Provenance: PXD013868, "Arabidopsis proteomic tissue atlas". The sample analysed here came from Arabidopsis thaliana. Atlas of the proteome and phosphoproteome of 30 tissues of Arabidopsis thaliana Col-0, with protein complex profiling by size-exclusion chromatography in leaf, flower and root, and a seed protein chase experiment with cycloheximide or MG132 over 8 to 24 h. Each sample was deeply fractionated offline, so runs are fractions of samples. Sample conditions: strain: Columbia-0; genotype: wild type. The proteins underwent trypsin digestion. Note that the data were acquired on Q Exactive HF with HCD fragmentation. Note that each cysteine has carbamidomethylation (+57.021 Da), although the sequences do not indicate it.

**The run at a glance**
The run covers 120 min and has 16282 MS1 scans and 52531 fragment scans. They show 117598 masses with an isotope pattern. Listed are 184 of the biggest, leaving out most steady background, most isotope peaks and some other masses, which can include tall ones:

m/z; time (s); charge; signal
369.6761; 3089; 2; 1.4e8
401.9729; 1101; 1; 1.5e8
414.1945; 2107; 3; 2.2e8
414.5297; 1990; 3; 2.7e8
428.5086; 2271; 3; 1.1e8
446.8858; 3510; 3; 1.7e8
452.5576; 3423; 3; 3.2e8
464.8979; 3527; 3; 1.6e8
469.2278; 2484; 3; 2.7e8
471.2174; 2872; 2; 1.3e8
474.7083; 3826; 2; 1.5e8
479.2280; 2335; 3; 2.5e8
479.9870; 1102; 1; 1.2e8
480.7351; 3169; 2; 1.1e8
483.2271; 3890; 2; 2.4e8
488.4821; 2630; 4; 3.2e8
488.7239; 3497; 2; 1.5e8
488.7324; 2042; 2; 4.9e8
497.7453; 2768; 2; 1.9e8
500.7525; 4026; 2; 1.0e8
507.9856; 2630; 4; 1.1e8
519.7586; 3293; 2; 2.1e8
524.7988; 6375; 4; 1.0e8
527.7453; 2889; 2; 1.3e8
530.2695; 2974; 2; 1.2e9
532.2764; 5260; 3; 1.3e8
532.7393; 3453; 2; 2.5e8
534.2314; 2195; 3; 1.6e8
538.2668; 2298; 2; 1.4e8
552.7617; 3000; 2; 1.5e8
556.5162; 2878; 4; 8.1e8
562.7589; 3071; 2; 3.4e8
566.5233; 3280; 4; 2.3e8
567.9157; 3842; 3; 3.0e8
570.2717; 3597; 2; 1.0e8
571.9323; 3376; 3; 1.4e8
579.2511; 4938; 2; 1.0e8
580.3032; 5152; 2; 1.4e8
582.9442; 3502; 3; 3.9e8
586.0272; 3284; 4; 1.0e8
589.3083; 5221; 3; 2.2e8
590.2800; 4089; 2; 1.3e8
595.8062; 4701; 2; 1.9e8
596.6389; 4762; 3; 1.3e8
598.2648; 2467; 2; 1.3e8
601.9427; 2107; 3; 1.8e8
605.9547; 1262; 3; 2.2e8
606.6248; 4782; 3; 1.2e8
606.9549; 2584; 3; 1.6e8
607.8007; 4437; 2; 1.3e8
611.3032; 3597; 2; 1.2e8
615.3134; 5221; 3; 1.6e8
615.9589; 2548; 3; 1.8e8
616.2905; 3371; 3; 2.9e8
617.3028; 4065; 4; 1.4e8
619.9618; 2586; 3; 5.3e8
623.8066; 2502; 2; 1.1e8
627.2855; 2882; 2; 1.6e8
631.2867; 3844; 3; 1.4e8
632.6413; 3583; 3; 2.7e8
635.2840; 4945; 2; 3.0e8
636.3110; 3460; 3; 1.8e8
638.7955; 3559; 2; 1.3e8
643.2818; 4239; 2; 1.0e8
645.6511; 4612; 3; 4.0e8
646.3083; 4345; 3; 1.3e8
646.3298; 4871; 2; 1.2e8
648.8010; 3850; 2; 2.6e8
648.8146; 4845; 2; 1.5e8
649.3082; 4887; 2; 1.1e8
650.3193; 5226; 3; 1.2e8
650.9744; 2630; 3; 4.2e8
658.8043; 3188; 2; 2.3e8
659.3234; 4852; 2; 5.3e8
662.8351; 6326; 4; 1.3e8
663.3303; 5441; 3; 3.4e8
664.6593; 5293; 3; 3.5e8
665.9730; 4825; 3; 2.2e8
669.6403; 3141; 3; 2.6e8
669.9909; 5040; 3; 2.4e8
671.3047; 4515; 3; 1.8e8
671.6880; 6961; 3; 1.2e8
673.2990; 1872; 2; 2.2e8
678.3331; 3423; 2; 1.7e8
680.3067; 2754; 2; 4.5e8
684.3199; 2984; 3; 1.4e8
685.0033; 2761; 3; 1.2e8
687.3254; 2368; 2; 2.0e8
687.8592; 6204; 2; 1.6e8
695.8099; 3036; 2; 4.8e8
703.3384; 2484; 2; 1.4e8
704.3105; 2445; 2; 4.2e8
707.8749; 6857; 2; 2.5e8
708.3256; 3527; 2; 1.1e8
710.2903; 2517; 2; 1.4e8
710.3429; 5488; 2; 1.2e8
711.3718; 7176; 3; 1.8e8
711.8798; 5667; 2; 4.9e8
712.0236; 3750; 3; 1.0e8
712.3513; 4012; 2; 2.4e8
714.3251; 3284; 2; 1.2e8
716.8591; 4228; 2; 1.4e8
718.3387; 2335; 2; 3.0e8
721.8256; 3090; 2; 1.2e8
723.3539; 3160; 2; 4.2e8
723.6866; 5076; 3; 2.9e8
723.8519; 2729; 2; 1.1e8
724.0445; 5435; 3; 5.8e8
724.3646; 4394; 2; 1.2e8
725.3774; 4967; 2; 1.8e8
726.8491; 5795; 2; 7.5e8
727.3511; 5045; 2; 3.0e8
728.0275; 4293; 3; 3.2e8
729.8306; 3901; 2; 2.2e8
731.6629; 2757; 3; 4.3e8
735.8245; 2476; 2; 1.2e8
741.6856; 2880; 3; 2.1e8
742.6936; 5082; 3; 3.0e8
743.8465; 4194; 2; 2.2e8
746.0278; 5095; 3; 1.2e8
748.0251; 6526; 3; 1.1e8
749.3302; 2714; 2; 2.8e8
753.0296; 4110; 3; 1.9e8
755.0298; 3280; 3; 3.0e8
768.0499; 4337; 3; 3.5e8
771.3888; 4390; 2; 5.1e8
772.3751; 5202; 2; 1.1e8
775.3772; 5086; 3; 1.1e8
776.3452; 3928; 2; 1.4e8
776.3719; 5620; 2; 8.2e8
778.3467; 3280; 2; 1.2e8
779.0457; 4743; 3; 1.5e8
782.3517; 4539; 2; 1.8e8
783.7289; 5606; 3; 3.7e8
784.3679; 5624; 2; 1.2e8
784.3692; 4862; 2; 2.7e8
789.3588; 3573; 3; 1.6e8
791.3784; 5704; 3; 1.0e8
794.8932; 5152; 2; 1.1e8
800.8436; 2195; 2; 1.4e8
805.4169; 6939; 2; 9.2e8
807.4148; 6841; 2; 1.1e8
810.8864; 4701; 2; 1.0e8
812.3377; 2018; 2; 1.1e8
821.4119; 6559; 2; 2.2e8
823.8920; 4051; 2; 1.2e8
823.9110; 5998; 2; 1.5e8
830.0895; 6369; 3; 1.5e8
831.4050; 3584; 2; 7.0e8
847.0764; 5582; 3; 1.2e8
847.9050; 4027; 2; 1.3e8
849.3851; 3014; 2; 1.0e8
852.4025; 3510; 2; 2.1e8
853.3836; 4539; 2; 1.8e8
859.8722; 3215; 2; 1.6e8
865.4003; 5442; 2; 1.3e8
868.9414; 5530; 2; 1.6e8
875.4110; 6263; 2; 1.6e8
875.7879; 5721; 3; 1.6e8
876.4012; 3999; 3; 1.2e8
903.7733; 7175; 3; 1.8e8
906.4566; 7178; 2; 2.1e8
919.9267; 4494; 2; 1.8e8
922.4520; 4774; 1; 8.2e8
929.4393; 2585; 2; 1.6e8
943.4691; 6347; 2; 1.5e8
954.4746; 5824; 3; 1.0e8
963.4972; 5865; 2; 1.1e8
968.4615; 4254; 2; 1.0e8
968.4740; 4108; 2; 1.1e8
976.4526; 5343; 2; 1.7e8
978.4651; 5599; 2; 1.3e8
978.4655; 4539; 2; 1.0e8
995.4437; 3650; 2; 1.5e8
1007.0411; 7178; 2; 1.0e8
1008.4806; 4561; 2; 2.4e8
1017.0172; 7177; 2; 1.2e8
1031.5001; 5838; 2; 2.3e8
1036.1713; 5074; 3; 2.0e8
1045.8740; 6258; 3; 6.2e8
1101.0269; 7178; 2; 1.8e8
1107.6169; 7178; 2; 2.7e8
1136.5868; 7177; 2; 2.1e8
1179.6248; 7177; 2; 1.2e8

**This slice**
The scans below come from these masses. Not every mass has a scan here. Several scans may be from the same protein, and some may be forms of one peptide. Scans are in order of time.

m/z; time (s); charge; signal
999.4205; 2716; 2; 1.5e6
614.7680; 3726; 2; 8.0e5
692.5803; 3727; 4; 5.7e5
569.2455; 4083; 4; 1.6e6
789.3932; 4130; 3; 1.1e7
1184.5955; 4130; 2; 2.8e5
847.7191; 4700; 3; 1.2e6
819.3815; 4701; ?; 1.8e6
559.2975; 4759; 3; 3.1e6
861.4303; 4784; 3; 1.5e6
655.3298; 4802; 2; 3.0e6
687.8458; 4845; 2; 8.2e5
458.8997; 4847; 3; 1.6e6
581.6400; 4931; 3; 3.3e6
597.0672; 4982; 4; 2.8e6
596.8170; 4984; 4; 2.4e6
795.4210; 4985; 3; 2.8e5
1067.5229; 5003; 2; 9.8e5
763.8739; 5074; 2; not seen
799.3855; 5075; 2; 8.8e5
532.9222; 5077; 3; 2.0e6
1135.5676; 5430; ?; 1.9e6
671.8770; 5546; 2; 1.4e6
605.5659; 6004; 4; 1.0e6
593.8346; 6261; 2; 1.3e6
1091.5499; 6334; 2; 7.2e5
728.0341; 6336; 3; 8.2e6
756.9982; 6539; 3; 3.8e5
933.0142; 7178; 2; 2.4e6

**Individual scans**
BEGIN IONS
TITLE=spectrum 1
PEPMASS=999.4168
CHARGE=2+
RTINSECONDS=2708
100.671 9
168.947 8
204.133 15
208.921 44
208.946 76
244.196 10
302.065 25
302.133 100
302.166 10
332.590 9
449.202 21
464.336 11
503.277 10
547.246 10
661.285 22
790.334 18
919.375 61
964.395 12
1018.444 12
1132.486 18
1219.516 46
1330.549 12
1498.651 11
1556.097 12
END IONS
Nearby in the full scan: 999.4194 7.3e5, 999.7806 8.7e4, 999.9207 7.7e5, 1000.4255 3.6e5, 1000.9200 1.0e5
Ions assigned: 204.13 [y2], 547.25 [y6], 661.29 [y7], 790.33 [y8], 919.38 [y9], 1018.44 [y10], 1132.49 [y11], 1219.52 [y12], 302.13 [b3], 449.20 [b4], 1330.55 [y13-NH3]
Candidate: SDVFSDQSNVEENGNGN[+0.9840]GK
ID confidence: moderate, 75%
Close rivals: SDVFSDQSNVEENGN[+0.9840]GNGK (very low, 20%)
The fragments leave the site open.

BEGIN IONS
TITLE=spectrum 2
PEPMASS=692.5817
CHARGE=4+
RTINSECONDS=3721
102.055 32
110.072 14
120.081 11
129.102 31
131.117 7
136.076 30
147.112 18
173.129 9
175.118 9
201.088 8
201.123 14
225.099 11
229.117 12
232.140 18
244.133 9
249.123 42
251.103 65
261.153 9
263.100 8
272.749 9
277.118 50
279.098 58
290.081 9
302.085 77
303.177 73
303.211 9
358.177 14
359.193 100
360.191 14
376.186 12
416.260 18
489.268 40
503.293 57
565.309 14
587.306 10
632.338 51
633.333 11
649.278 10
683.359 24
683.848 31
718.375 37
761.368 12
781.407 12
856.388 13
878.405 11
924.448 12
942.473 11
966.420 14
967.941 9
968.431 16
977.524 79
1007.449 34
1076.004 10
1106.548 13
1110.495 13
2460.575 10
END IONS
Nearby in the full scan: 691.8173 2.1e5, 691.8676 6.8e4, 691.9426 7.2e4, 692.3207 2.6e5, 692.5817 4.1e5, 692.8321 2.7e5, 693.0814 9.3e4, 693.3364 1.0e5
Ions assigned: nothing assigned
Candidate: unassigned

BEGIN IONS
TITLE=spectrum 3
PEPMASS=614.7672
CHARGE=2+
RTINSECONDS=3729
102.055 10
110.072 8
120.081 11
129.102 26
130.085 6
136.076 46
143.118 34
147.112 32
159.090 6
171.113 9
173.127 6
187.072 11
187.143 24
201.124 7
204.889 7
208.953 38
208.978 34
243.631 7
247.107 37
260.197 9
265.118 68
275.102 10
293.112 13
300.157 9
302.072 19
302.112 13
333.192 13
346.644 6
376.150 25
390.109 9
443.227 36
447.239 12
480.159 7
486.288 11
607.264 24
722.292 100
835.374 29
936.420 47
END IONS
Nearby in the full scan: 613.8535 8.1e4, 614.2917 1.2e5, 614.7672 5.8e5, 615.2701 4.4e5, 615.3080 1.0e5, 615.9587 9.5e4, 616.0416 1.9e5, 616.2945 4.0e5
Ions assigned: 147.11 [y1], 333.19 [y2], 447.24 [y3], 607.26 [y4], 722.29 [y5], 835.37 [y6], 936.42 [y7], 293.11 [b2], 129.10 [y1-H2O], 130.09 [y1-NH3], 275.10 [b2-H2O], 376.15 [b3-H2O], 102.06 [a1], 265.12 [a2], 390.11 [int DCN], 136.08 [Y immonium], 159.09 [W immonium]
Candidate: EYTIDCNWK
ID confidence: very high, 99%
Close rivals: none close

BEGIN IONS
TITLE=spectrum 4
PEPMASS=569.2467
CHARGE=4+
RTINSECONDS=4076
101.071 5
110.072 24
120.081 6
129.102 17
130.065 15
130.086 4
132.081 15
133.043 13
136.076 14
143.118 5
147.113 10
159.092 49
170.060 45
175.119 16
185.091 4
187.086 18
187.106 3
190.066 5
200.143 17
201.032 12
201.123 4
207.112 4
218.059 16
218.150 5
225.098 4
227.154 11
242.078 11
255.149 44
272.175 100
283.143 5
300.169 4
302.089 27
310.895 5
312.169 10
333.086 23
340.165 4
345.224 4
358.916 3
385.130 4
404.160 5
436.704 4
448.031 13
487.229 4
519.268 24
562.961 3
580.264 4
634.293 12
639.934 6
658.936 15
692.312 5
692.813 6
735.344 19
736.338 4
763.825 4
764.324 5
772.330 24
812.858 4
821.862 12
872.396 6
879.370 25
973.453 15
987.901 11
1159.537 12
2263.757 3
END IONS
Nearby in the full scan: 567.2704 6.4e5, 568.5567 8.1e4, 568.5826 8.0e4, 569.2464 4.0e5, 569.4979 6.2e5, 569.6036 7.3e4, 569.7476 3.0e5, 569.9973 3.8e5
Ions assigned: 175.12 [y1], 519.27 [y4], 634.29 [y5], 735.34 [y6], 872.40 [y7], 436.70 [y7++], 973.45 [y8], 487.23 [y8++], 1159.54 [y9], 580.26 [y9++], 692.31 [y11++], 772.33 [y12++], 821.86 [y13++], 879.37 [y14++], 639.93 [y15+++], 987.90 [y16++], 658.94 [y16+++], 300.17 [b2], 763.83 [y12-NH3++], 812.86 [y13-H2O++], 272.18 [a2], 218.06 [int GC], 225.10 [int SH], 333.09 [int GCD], 385.13 [int CSH], 110.07 [H immonium], 133.04 [C(cam) immonium], 159.09 [W immonium], 692.81 [y11++ isotope], 764.32 [y12-NH3++ isotope]
Candidate: WIGCDVCSHWTHTDCAIR
ID confidence: very high, 99%
Close rivals: none close

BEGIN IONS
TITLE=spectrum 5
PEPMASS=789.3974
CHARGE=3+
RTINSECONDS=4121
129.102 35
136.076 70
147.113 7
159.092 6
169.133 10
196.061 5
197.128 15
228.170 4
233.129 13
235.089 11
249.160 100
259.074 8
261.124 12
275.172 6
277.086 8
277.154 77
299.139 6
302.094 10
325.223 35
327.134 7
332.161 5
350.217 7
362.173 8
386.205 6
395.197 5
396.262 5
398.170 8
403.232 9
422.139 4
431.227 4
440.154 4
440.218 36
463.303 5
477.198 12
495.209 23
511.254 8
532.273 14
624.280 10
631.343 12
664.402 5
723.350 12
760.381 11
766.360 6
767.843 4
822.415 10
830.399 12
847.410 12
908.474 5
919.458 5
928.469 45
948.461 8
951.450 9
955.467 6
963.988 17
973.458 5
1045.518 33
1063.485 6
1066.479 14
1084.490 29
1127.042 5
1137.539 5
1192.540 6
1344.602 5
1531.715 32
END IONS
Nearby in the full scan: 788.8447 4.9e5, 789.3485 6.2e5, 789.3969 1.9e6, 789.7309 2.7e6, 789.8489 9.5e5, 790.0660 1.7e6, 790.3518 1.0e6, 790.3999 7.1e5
Ions assigned: 147.11 [y1], 275.17 [y2], 403.23 [y3], 532.27 [y4], 631.34 [y5], 760.38 [y6], 847.41 [y7], 948.46 [y8], 1063.49 [y9], 1192.54 [y10], 1531.72 [y13], 766.36 [y13++], 830.40 [y14++], 928.47 [y16++], 963.99 [y17++], 1045.52 [y18++], 1127.04 [y19++], 277.15 [b2], 440.22 [b3], 511.25 [b4], 129.10 [y1-H2O], 386.21 [y3-NH3], 919.46 [y16-H2O++], 955.47 [y17-NH3++], 249.16 [a2], 169.13 [int PV-CO], 197.13 [int PV], 228.17 [int VK], 299.14 [int YY-CO], 325.22 [int PVK], 327.13 [int YY], 332.16 [int YAP], 396.26 [int APVK], 398.17 [int YYA], 431.23 [int YAPV], 664.40 [int PVKPLE], 136.08 [Y immonium]
Candidate: IYYAPVKPLEEDTSEVEQQK
ID confidence: very high, 99%
Close rivals: none close
Looks chimeric with: EM[+15.9949]YWEVVSSDTSK (2+), giving 277.09 [b2], 624.28 [y6], 723.35 [y7], 822.42 [y8], 1137.54 [y10]

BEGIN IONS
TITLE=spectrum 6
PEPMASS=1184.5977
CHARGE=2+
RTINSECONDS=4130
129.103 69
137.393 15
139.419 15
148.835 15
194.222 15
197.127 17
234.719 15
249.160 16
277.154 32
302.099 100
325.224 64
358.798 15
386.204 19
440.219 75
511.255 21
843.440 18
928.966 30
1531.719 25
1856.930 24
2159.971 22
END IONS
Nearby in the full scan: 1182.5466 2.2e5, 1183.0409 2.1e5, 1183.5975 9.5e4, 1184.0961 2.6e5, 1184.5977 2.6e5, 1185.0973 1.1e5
Ions assigned: 1531.72 [y13], 277.15 [b2], 440.22 [b3], 511.26 [b4], 129.10 [y1-H2O], 386.20 [y3-NH3], 249.16 [a2], 325.22 [int PVK]
Candidate: IYYAPVKPLEEDTSEVEQQK with an M+2 precursor
ID confidence: low, 60%
Close rivals: something else (low, 40%)

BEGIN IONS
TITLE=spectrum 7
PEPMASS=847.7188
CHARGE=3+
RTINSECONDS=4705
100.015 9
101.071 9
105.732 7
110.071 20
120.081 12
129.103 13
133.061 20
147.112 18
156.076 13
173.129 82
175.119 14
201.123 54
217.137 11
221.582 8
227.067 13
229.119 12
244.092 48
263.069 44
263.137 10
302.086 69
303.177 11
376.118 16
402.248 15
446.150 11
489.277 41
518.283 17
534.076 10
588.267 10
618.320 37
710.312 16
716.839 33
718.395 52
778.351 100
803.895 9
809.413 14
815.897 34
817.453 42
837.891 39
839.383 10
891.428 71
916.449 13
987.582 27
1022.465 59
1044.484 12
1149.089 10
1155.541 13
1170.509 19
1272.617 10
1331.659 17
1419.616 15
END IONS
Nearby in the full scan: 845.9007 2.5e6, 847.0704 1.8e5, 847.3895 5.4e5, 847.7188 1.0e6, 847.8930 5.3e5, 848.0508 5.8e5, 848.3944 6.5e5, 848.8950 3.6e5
Ions assigned: 175.12 [y1], 303.18 [y2], 402.25 [y3], 489.28 [y4], 618.32 [y5], 778.35 [y6], 891.43 [y7], 1022.47 [y8], 1170.51 [y19++], 201.12 [b2], 916.45 [b8], 1044.48 [b9], 588.27 [b10++], 1419.62 [b12], 710.31 [b12++], 173.13 [a2], 376.12 [int MED], 101.07 [Q immonium]
Candidate: SLEESDRVQMEDVMLCESVQR with an M+1 precursor
ID confidence: very high, 99%
Close rivals: none close

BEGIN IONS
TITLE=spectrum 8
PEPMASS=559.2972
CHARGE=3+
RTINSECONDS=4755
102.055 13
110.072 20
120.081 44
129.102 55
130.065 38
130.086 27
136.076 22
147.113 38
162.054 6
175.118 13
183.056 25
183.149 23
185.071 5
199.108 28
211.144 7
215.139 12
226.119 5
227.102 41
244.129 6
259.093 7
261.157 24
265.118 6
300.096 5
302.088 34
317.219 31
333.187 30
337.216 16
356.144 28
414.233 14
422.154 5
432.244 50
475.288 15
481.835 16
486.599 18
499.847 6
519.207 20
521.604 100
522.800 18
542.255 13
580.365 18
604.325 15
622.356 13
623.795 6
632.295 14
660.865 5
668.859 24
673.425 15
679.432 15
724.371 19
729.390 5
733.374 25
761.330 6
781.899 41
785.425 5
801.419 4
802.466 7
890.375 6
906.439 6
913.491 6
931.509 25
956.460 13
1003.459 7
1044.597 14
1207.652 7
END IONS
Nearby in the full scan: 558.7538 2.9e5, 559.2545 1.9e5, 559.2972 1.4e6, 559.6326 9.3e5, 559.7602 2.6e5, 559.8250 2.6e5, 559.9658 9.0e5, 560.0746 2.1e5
Ions assigned: 147.11 [y1], 317.22 [y3], 432.24 [y4], 673.43 [y6], 337.22 [y6++], 802.47 [y7], 931.51 [y8], 1044.60 [y9], 522.80 [y9++], 1207.65 [y10], 668.86 [y11++], 733.37 [y12++], 781.90 [y13++], 521.60 [y13+++], 211.14 [b2], 632.30 [b5], 1003.46 [b8], 129.10 [y1-H2O], 130.09 [y1-NH3], 414.23 [y4-H2O], 913.49 [y8-H2O], 724.37 [y12-H2O++], 183.15 [a2], 356.14 [int PEE], 422.15 [int EEY], 519.21 [int PEEY], 761.33 [int PEEYLE], 102.06 [E immonium], 136.08 [Y immonium]
Candidate: LPEEYLEELKN[+0.9840]GLK
ID confidence: very high, 99%
Close rivals: none close

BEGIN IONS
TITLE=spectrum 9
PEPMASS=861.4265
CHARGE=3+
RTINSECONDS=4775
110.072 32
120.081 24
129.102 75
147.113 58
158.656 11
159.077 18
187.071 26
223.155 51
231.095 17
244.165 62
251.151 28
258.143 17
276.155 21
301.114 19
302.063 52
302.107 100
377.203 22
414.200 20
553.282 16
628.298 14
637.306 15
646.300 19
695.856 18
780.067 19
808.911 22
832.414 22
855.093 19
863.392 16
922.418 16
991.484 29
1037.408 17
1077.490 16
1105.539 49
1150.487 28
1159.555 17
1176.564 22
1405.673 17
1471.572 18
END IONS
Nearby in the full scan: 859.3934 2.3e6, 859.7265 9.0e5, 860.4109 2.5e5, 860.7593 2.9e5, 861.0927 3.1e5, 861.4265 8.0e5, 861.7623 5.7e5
Ions assigned: 147.11 [y1], 276.16 [y2], 377.20 [y3], 863.39 [y7], 991.48 [y8], 1105.54 [y9], 553.28 [y9++], 1176.56 [y10], 695.86 [y12++], 1077.49 [b9], 646.30 [b11++], 129.10 [y1-H2O], 258.14 [y2-H2O], 1159.56 [y10-NH3], 637.31 [b11-H2O++], 855.09 [precursor-NH3+++], 120.08 [F immonium]
Candidate: EDALREEFSITLANKDEEITEK with an M+2 precursor
ID confidence: high, 90%
Close rivals: none close

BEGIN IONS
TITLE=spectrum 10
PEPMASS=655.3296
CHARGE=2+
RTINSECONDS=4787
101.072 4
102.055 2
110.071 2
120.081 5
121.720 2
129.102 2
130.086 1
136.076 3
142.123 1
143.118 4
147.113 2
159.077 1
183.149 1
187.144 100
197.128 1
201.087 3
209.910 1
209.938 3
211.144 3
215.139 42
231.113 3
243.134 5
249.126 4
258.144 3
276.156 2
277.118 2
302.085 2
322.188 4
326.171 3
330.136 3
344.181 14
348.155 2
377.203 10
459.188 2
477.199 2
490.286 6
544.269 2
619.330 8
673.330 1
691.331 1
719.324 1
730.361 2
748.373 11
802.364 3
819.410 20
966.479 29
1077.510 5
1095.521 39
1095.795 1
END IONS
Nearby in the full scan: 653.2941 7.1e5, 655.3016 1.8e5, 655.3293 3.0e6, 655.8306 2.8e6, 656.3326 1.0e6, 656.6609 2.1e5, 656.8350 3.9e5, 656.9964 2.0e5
Ions assigned: 147.11 [y1], 276.16 [y2], 377.20 [y3], 490.29 [y4], 619.33 [y5], 748.37 [y6], 819.41 [y7], 966.48 [y8], 1095.52 [y9], 215.14 [b2], 344.18 [b3], 691.33 [b6], 129.10 [y1-H2O], 130.09 [y1-NH3], 258.14 [y2-H2O], 730.36 [y6-H2O], 1077.51 [y9-H2O], 197.13 [b2-H2O], 326.17 [b3-H2O], 802.36 [b7-H2O], 187.14 [a2], 201.09 [int AE], 243.13 [int LE], 249.13 [int EF-CO], 277.12 [int EF], 348.16 [int EFA], 477.20 [int EFAE], 102.06 [E immonium], 120.08 [F immonium]
Candidate: TLEFAEELTEK
ID confidence: very high, 99%
Close rivals: none close

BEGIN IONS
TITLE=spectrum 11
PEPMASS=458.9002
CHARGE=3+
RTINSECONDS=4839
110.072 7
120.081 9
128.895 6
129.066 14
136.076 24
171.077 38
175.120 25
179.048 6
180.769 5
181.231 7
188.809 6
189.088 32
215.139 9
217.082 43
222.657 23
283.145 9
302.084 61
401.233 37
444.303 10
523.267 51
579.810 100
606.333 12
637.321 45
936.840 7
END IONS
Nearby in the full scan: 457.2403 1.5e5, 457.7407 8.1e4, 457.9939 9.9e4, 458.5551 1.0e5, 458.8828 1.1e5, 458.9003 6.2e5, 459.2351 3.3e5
Ions assigned: 175.12 [y1], 444.30 [y3], 222.66 [y3++], 401.23 [y6++], 523.27 [y8++], 579.81 [y9++], 637.32 [y10++], 217.08 [b2], 189.09 [a2]
Candidate: TDLEDELDRLR
ID confidence: very high, 99%
Close rivals: none close

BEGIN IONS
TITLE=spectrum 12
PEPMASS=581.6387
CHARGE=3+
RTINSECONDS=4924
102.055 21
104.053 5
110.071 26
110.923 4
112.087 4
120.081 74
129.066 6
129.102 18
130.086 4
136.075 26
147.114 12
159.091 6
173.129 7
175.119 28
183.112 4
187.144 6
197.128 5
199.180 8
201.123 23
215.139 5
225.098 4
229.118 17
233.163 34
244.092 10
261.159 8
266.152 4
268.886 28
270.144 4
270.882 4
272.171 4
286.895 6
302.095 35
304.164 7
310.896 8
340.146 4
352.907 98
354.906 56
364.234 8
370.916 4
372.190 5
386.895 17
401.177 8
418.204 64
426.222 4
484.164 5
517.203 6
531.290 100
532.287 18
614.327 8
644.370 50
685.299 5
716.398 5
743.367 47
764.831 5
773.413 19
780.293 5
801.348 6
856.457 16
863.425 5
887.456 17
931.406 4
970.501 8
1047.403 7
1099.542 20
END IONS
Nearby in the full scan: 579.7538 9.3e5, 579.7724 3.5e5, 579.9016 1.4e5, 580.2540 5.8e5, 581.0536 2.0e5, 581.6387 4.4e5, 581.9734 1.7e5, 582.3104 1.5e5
Ions assigned: 175.12 [y1], 304.16 [y2], 418.20 [y3], 531.29 [y4], 266.15 [y4++], 644.37 [y5], 773.41 [y6], 887.46 [y7], 364.23 [b3], 614.33 [b5], 743.37 [b6], 372.19 [b6++], 856.46 [b7], 970.50 [b8], 1099.54 [b9], 401.18 [y3-NH3], 199.18 [a2], 225.10 [int HS], 244.09 [int NE], 517.20 [int HSYE], 102.06 [E immonium], 110.07 [H immonium], 112.09 [R-NH3 immonium], 136.08 [Y immonium]
Candidate: ILHSYEINELLNER
ID confidence: very high, 99%
Close rivals: none close

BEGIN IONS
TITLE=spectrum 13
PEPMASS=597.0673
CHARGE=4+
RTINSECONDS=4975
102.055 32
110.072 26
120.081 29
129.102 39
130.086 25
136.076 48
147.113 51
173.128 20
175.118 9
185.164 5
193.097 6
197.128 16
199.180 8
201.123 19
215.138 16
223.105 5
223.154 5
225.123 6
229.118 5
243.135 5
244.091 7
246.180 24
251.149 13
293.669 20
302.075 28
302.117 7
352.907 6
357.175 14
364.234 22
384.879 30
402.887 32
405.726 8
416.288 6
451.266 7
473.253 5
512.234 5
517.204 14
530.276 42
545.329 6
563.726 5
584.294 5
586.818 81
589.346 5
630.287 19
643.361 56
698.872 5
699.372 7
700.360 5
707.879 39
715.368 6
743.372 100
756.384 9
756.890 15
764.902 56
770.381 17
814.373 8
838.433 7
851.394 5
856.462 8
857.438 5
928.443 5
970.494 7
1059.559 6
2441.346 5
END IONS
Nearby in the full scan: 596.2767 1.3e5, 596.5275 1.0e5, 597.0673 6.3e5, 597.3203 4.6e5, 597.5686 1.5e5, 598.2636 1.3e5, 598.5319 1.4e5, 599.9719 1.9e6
Ions assigned: 147.11 [y1], 246.18 [y2], 416.29 [y4], 545.33 [y5], 473.25 [y8++], 530.28 [y9++], 586.82 [y10++], 643.36 [y11++], 707.88 [y12++], 764.90 [y13++], 364.23 [b3], 451.27 [b4], 743.37 [b6], 856.46 [b7], 970.49 [b8], 129.10 [y1-H2O], 130.09 [y1-NH3], 698.87 [y12-H2O++], 699.37 [y12-NH3++], 756.38 [y13-NH3++], 199.18 [a2], 215.14 [int EI-CO], 223.15 [int LH-CO], 225.12 [int EI-H2O], 243.14 [int EI], 244.09 [int NE], 251.15 [int LH], 357.18 [int EIN], 517.20 [int HSYE], 102.06 [E immonium], 110.07 [H immonium], 136.08 [Y immonium], 756.89 [y13-NH3++ isotope]
Candidate: ILHSYEINELLNERDEGLVK with an M+1 precursor
ID confidence: very high, 99%
Close rivals: none close

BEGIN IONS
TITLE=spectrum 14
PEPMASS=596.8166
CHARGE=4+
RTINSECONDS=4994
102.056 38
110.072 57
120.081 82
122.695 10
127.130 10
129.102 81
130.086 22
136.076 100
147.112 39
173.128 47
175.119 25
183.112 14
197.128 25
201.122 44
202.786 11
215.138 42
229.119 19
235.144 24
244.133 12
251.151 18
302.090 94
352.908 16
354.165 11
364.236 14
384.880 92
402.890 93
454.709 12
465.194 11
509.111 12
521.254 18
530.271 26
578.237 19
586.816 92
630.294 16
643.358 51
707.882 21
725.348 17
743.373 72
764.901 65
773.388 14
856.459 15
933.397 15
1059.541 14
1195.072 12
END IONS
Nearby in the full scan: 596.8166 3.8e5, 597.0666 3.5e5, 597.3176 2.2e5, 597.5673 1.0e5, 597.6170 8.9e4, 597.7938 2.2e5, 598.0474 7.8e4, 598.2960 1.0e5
Compared with scan 12, the neutral mass is about 641.34 Da heavier. Recurring here: scan 12's b3, b6 and b7. Moved by the same mass, divided by the ion's charge: scan 12's y3 to 1059.54 (y9 here), y4++ to 586.82 (y10++ here).
Ions assigned: 147.11 [y1], 1059.54 [y9], 530.27 [y9++], 586.82 [y10++], 643.36 [y11++], 707.88 [y12++], 764.90 [y13++], 364.24 [b3], 743.37 [b6], 856.46 [b7], 129.10 [y1-H2O], 130.09 [y1-NH3], 102.06 [E immonium], 110.07 [H immonium], 136.08 [Y immonium]
Candidate: ILHSYEINELLNERDEGLVK
ID confidence: high, 90%
Close rivals: none close

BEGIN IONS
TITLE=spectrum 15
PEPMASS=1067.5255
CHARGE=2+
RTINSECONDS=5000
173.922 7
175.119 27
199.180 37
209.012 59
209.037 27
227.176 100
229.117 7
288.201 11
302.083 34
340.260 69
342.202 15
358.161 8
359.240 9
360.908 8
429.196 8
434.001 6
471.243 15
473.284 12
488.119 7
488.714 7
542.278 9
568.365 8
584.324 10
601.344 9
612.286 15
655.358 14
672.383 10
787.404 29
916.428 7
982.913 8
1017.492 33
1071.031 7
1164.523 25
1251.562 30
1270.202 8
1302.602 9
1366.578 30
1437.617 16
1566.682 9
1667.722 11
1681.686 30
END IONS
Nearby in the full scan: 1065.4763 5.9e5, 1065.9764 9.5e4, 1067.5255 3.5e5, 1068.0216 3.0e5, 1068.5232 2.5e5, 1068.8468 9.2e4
Ions assigned: 175.12 [y1], 288.20 [y2], 359.24 [y3], 473.28 [y4], 601.34 [y5], 672.38 [y6], 787.40 [y7], 1017.49 [y9], 1164.52 [y10], 1251.56 [y11], 1366.58 [y12], 1437.62 [y13], 1566.68 [y14], 1681.69 [y15], 227.18 [b2], 340.26 [b3], 568.37 [b5], 584.32 [y5-NH3], 655.36 [y6-NH3], 199.18 [a2], 229.12 [int LD], 342.20 [int ILD], 358.16 [int LDE], 429.20 [int LDEA], 471.24 [int ILDE]
Candidate: IIILDEADSM[+15.9949]TEDAQNALR
ID confidence: very high, 99%
Close rivals: none close

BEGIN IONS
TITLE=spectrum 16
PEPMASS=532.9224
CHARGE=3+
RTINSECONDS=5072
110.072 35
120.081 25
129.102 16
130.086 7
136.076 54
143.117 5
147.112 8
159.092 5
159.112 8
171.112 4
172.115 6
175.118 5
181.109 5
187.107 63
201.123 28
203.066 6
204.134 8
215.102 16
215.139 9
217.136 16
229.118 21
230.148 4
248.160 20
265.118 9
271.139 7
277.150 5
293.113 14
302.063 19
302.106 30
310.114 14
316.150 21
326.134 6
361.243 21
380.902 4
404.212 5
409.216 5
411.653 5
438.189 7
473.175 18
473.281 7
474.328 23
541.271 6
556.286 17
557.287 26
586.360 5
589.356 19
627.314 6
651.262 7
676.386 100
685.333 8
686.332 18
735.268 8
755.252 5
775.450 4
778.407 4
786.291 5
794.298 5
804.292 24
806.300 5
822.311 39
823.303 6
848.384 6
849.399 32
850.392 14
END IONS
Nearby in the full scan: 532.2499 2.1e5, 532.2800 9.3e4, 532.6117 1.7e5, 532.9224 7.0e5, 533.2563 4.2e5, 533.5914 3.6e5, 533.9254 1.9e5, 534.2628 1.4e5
Ions assigned: 147.11 [y1], 248.16 [y2], 361.24 [y3], 474.33 [y4], 589.36 [y5], 676.39 [y6], 775.45 [y7], 310.11 [b3], 473.18 [b4], 735.27 [b6], 822.31 [b7], 411.65 [b7++], 129.10 [y1-H2O], 130.09 [y1-NH3], 230.15 [y2-H2O], 804.29 [b7-H2O], 159.11 [int SV-CO], 187.11 [int SV], 201.12 [int DI-CO], 203.07 [int DS], 215.14 [int LT], 229.12 [int DI], 316.15 [int SDI], 110.07 [H immonium], 120.08 [F immonium], 136.08 [Y immonium]
Candidate: GDHYFDSVSDILTK
ID confidence: very high, 99%
Close rivals: none close

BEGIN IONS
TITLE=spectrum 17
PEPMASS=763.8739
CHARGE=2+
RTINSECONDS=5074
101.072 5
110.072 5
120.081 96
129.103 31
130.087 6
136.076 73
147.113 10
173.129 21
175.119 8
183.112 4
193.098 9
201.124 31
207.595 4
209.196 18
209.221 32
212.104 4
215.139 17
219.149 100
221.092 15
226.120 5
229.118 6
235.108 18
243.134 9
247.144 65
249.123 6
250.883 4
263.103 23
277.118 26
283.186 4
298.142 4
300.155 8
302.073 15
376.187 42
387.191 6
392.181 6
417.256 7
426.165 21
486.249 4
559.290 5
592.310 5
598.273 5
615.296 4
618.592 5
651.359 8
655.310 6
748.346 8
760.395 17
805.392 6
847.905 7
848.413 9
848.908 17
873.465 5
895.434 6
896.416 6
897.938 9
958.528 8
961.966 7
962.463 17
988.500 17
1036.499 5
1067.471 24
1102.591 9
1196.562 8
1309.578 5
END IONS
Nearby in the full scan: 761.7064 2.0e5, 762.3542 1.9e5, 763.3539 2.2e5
Ions assigned: 147.11 [y1], 417.26 [y3], 760.40 [y6], 873.47 [y7], 988.50 [y8], 263.10 [b2], 426.17 [b3], 129.10 [y1-H2O], 130.09 [y1-NH3], 486.25 [y8-NH3++], 848.41 [b7-H2O], 235.11 [a2], 392.18 [int YLD], 120.08 [F immonium], 136.08 [Y immonium]
Candidate: DFYLDLVEDNRK
ID confidence: high, 90%
Close rivals: none close

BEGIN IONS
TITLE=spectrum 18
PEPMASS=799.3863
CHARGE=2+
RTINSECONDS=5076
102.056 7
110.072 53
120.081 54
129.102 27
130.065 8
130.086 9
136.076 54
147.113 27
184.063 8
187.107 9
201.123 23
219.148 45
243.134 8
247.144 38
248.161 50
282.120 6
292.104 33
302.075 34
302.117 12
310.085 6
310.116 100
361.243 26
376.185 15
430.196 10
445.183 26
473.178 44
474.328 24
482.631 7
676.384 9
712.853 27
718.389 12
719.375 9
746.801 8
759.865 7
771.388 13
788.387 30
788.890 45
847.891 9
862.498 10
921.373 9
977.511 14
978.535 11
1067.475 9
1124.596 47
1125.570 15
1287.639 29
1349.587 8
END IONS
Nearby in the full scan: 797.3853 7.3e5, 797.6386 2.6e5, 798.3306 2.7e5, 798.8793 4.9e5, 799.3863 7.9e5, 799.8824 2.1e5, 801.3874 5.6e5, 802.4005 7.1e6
Ions assigned: 147.11 [y1], 248.16 [y2], 361.24 [y3], 474.33 [y4], 676.38 [y6], 862.50 [y8], 977.51 [y9], 1124.60 [y10], 1287.64 [y11], 712.85 [y12++], 310.12 [b3], 473.18 [b4], 921.37 [b8], 1349.59 [b12], 129.10 [y1-H2O], 130.09 [y1-NH3], 292.10 [b3-H2O], 282.12 [a3], 445.18 [a4], 187.11 [int SV], 110.07 [H immonium], 120.08 [F immonium], 136.08 [Y immonium]
Candidate: GDHYFDSVSDILTK with an M+1 precursor
ID confidence: very high, 99%
Close rivals: none close

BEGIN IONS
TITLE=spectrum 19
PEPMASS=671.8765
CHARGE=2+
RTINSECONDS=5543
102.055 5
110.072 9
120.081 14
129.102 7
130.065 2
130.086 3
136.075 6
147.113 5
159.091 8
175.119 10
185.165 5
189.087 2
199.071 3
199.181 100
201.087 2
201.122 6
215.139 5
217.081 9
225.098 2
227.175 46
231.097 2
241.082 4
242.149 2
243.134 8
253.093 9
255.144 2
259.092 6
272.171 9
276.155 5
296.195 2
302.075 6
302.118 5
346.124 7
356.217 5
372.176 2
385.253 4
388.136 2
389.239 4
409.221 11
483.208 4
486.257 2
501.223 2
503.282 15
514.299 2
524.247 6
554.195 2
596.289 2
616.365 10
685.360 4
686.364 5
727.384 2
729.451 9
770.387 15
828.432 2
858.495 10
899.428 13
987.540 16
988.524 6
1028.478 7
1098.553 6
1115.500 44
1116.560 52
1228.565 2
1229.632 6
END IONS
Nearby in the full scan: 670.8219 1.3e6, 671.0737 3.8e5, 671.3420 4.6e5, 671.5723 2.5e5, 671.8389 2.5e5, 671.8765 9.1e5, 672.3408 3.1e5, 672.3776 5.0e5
Ions assigned: 147.11 [y1], 276.16 [y2], 389.24 [y3], 503.28 [y4], 616.37 [y5], 729.45 [y6], 858.50 [y7], 987.54 [y8], 227.18 [b2], 356.22 [b3], 727.38 [b6], 129.10 [y1-H2O], 130.09 [y1-NH3], 486.26 [y4-NH3], 596.29 [b5-H2O], 199.18 [a2], 215.14 [int LE-CO], 231.10 [int EE-CO], 241.08 [int EE-H2O], 243.13 [int LE], 259.09 [int EE], 372.18 [int LEE], 388.14 [int EEE], 102.06 [E immonium]
Candidate: LLEEELLNLEK
ID confidence: very high, 99%
Close rivals: none close

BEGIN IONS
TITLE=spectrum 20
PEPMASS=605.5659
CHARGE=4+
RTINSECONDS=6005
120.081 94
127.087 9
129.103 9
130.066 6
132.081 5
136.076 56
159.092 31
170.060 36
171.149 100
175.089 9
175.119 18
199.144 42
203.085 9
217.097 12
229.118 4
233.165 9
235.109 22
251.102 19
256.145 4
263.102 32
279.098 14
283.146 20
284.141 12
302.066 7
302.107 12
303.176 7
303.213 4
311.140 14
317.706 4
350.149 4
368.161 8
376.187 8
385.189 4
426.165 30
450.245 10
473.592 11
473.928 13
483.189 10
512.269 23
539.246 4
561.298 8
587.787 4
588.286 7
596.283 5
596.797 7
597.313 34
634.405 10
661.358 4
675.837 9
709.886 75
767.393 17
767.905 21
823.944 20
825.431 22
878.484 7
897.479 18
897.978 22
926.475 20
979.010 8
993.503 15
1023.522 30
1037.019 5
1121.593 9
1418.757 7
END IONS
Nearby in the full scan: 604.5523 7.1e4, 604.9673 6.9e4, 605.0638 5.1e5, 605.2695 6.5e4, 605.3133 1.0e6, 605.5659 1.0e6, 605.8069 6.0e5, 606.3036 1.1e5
Ions assigned: 175.12 [y1], 303.21 [y2], 634.41 [y5], 317.71 [y5++], 878.48 [y7], 993.50 [y8], 1121.59 [y9], 561.30 [y9++], 661.36 [y11++], 1418.76 [y12], 709.89 [y12++], 473.59 [y12+++], 767.39 [y13++], 823.94 [y14++], 897.48 [y15++], 979.01 [y16++], 199.14 [b2], 171.15 [a2], 229.12 [int LD], 235.11 [int FD-CO], 251.10 [int DY-CO], 263.10 [int FD], 279.10 [int DY], 283.15 [int YF-CO], 311.14 [int YF], 376.19 [int FLD], 426.17 [int FDY], 539.25 [int DYFL], 120.08 [F immonium], 136.08 [Y immonium], 473.93 [y12+++ isotope], 897.98 [y15++ isotope]
Candidate: VVFDYFLDPSLKDDEAFIKR with an M+2 precursor
ID confidence: very high, 99%
Close rivals: none close

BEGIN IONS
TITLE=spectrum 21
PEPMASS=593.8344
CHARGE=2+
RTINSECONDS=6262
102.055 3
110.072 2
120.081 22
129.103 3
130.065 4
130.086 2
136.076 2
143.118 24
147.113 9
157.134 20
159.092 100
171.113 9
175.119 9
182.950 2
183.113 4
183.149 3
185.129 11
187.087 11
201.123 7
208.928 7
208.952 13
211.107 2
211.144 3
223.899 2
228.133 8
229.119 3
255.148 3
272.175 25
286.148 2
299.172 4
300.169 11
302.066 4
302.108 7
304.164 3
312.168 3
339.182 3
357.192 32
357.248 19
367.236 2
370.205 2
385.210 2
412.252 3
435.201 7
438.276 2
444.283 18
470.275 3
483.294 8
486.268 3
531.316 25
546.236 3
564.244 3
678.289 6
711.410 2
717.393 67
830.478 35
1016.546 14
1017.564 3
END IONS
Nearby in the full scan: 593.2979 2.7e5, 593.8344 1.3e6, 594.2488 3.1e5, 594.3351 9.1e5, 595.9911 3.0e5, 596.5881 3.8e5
Ions assigned: 147.11 [y1], 357.25 [y3], 444.28 [y4], 531.32 [y5], 717.39 [y6], 830.48 [y7], 1016.55 [y8], 171.11 [b2], 357.19 [b3], 470.28 [b4], 129.10 [y1-H2O], 130.09 [y1-NH3], 339.18 [b3-H2O], 143.12 [a2], 183.15 [int PI-CO], 211.14 [int PI], 272.18 [int LW-CO], 300.17 [int LW], 385.21 [int SSPI], 159.09 [W immonium]
Candidate: GLWLWSSPIK
ID confidence: very high, 99%
Close rivals: none close

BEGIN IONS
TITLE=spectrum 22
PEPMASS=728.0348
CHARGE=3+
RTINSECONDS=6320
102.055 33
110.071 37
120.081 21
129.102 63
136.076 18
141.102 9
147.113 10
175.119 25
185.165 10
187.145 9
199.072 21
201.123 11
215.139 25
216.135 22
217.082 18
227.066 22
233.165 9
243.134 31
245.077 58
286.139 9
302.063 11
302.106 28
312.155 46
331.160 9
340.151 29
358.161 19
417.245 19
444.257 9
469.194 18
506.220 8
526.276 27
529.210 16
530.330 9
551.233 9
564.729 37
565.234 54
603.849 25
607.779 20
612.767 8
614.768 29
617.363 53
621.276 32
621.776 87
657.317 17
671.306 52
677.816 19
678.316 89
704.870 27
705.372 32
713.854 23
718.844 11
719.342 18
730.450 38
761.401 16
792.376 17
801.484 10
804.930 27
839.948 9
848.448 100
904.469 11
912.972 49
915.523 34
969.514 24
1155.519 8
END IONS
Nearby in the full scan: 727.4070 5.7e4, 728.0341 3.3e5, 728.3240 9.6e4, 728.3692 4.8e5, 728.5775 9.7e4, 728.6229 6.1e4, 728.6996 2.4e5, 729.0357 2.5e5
Ions assigned: 175.12 [y1], 417.25 [y3], 530.33 [y4], 617.36 [y5], 730.45 [y6], 801.48 [y7], 915.52 [y8], 603.85 [y10++], 704.87 [y12++], 804.93 [y14++], 848.45 [y15++], 912.97 [y16++], 969.51 [y17++], 245.08 [b2], 358.16 [b3], 227.07 [b2-H2O], 340.15 [b3-H2O], 469.19 [b4-H2O], 102.06 [a1], 217.08 [a2], 136.08 [Y immonium], 705.37 [y12++ isotope]
Candidate: EDIESSLSDYKNALSILER
ID confidence: very high, 99%
Close rivals: none close

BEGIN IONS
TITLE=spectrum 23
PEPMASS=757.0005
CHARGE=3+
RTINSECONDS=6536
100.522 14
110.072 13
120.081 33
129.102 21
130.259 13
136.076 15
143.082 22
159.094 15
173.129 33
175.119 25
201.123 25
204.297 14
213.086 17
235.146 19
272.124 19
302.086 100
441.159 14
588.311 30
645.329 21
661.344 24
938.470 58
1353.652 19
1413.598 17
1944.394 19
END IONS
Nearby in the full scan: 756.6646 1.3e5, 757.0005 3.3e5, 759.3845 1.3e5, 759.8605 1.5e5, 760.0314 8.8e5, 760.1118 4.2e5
Ions assigned: nothing assigned
Candidate: unidentified

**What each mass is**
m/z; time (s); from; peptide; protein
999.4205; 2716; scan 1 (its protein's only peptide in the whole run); SDVFSDQSNVEENGNGN[+0.9840]GK (site uncertain); Translation initiation factor eIF2B subunit gamma (Q1G3F7) (rests on one peptide)
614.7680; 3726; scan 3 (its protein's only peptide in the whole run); EYTIDCNWK; At4g29890 (rests on one peptide)
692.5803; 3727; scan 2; unknown; -
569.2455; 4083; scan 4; WIGCDVCSHWTHTDCAIR; Zinc finger PHD-type domain-containing protein (A0A5S9XA63)
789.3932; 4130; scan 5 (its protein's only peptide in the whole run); IYYAPVKPLEEDTSEVEQQK; Pinin/SDK/MemA protein domain-containing protein (A0A654E9Y9) (rests on one peptide)
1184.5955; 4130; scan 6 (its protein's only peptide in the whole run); IYYAPVKPLEEDTSEVEQQK with an M+2 precursor (uncertain); Pinin/SDK/MemA protein domain-containing protein (A0A654E9Y9), if the peptide is right (rests on one peptide)
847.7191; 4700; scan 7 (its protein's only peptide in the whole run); SLEESDRVQMEDVMLCESVQR with an M+1 precursor; At4g29890 (rests on one peptide)
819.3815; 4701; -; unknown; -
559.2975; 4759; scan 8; LPEEYLEELKN[+0.9840]GLK; Zinc finger PHD-type domain-containing protein (A0A5S9XA63)
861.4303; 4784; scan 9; EDALREEFSITLANKDEEITEK with an M+2 precursor; GBPL3
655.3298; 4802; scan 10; TLEFAEELTEK; Tetratricopeptide SHNi-TPR domain-containing protein (A0A654FW96)
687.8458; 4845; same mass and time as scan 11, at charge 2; TDLEDELDRLR; GBPL3
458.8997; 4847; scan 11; TDLEDELDRLR; GBPL3
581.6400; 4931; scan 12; ILHSYEINELLNER; NRPD1
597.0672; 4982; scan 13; ILHSYEINELLNERDEGLVK with an M+1 precursor; NRPD1
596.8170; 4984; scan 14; ILHSYEINELLNERDEGLVK; NRPD1
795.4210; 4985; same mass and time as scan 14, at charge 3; ILHSYEINELLNERDEGLVK; NRPD1
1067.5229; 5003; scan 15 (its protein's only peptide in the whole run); IIILDEADSM[+15.9949]TEDAQNALR; RFC4 (rests on one peptide)
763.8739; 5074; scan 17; DFYLDLVEDNRK; GBPL3
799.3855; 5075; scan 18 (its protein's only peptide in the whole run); GDHYFDSVSDILTK with an M+1 precursor; F7G19.8 (rests on one peptide)
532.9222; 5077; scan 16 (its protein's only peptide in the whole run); GDHYFDSVSDILTK; F7G19.8 (rests on one peptide)
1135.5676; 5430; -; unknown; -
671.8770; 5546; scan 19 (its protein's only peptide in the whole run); LLEEELLNLEK; Uncharacterized protein (A0A654FD65) (rests on one peptide)
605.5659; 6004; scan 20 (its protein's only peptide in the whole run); VVFDYFLDPSLKDDEAFIKR with an M+2 precursor; At4g29890 (rests on one peptide)
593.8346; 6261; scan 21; GLWLWSSPIK; GBPL3
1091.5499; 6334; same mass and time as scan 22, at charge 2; EDIESSLSDYKNALSILER; Tetratricopeptide SHNi-TPR domain-containing protein (A0A654FW96)
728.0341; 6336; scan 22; EDIESSLSDYKNALSILER; Tetratricopeptide SHNi-TPR domain-containing protein (A0A654FW96)
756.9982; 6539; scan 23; unknown; -
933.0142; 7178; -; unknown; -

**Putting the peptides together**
- Scans 3, 7 and 20: 3 peptides of Choline monooxygenase, chloroplastic (At4g29890, Q9SZR0). These scans cover residues 249-257 and 350-390 of its 422 residues.
- Scans 4 and 8: 2 peptides of Zinc finger PHD-type domain-containing protein (C24_LOCUS11947, A0A5S9XA63). These scans cover residues 966-979 and 1099-1116 of its 1422 residues.
- Scans 9, 11, 17 and 21: 4 peptides of Guanylate-binding family protein (GBPL3, F4KG14). These scans cover residues 109-118, 214-225, 682-703 and 848-858 of its 1082 residues.
- Scans 10 and 22: 2 peptides of Tetratricopeptide SHNi-TPR domain-containing protein (At4g37210, A0A654FW96). These scans cover residues 76-86 and 254-272 of its 492 residues.
- Scans 12, 13 and 14: 2 peptides of DNA-directed RNA polymerase IV subunit 1 (NRPD1, Q9LQ02). These scans cover residues 1349-1368 of its 1453 residues.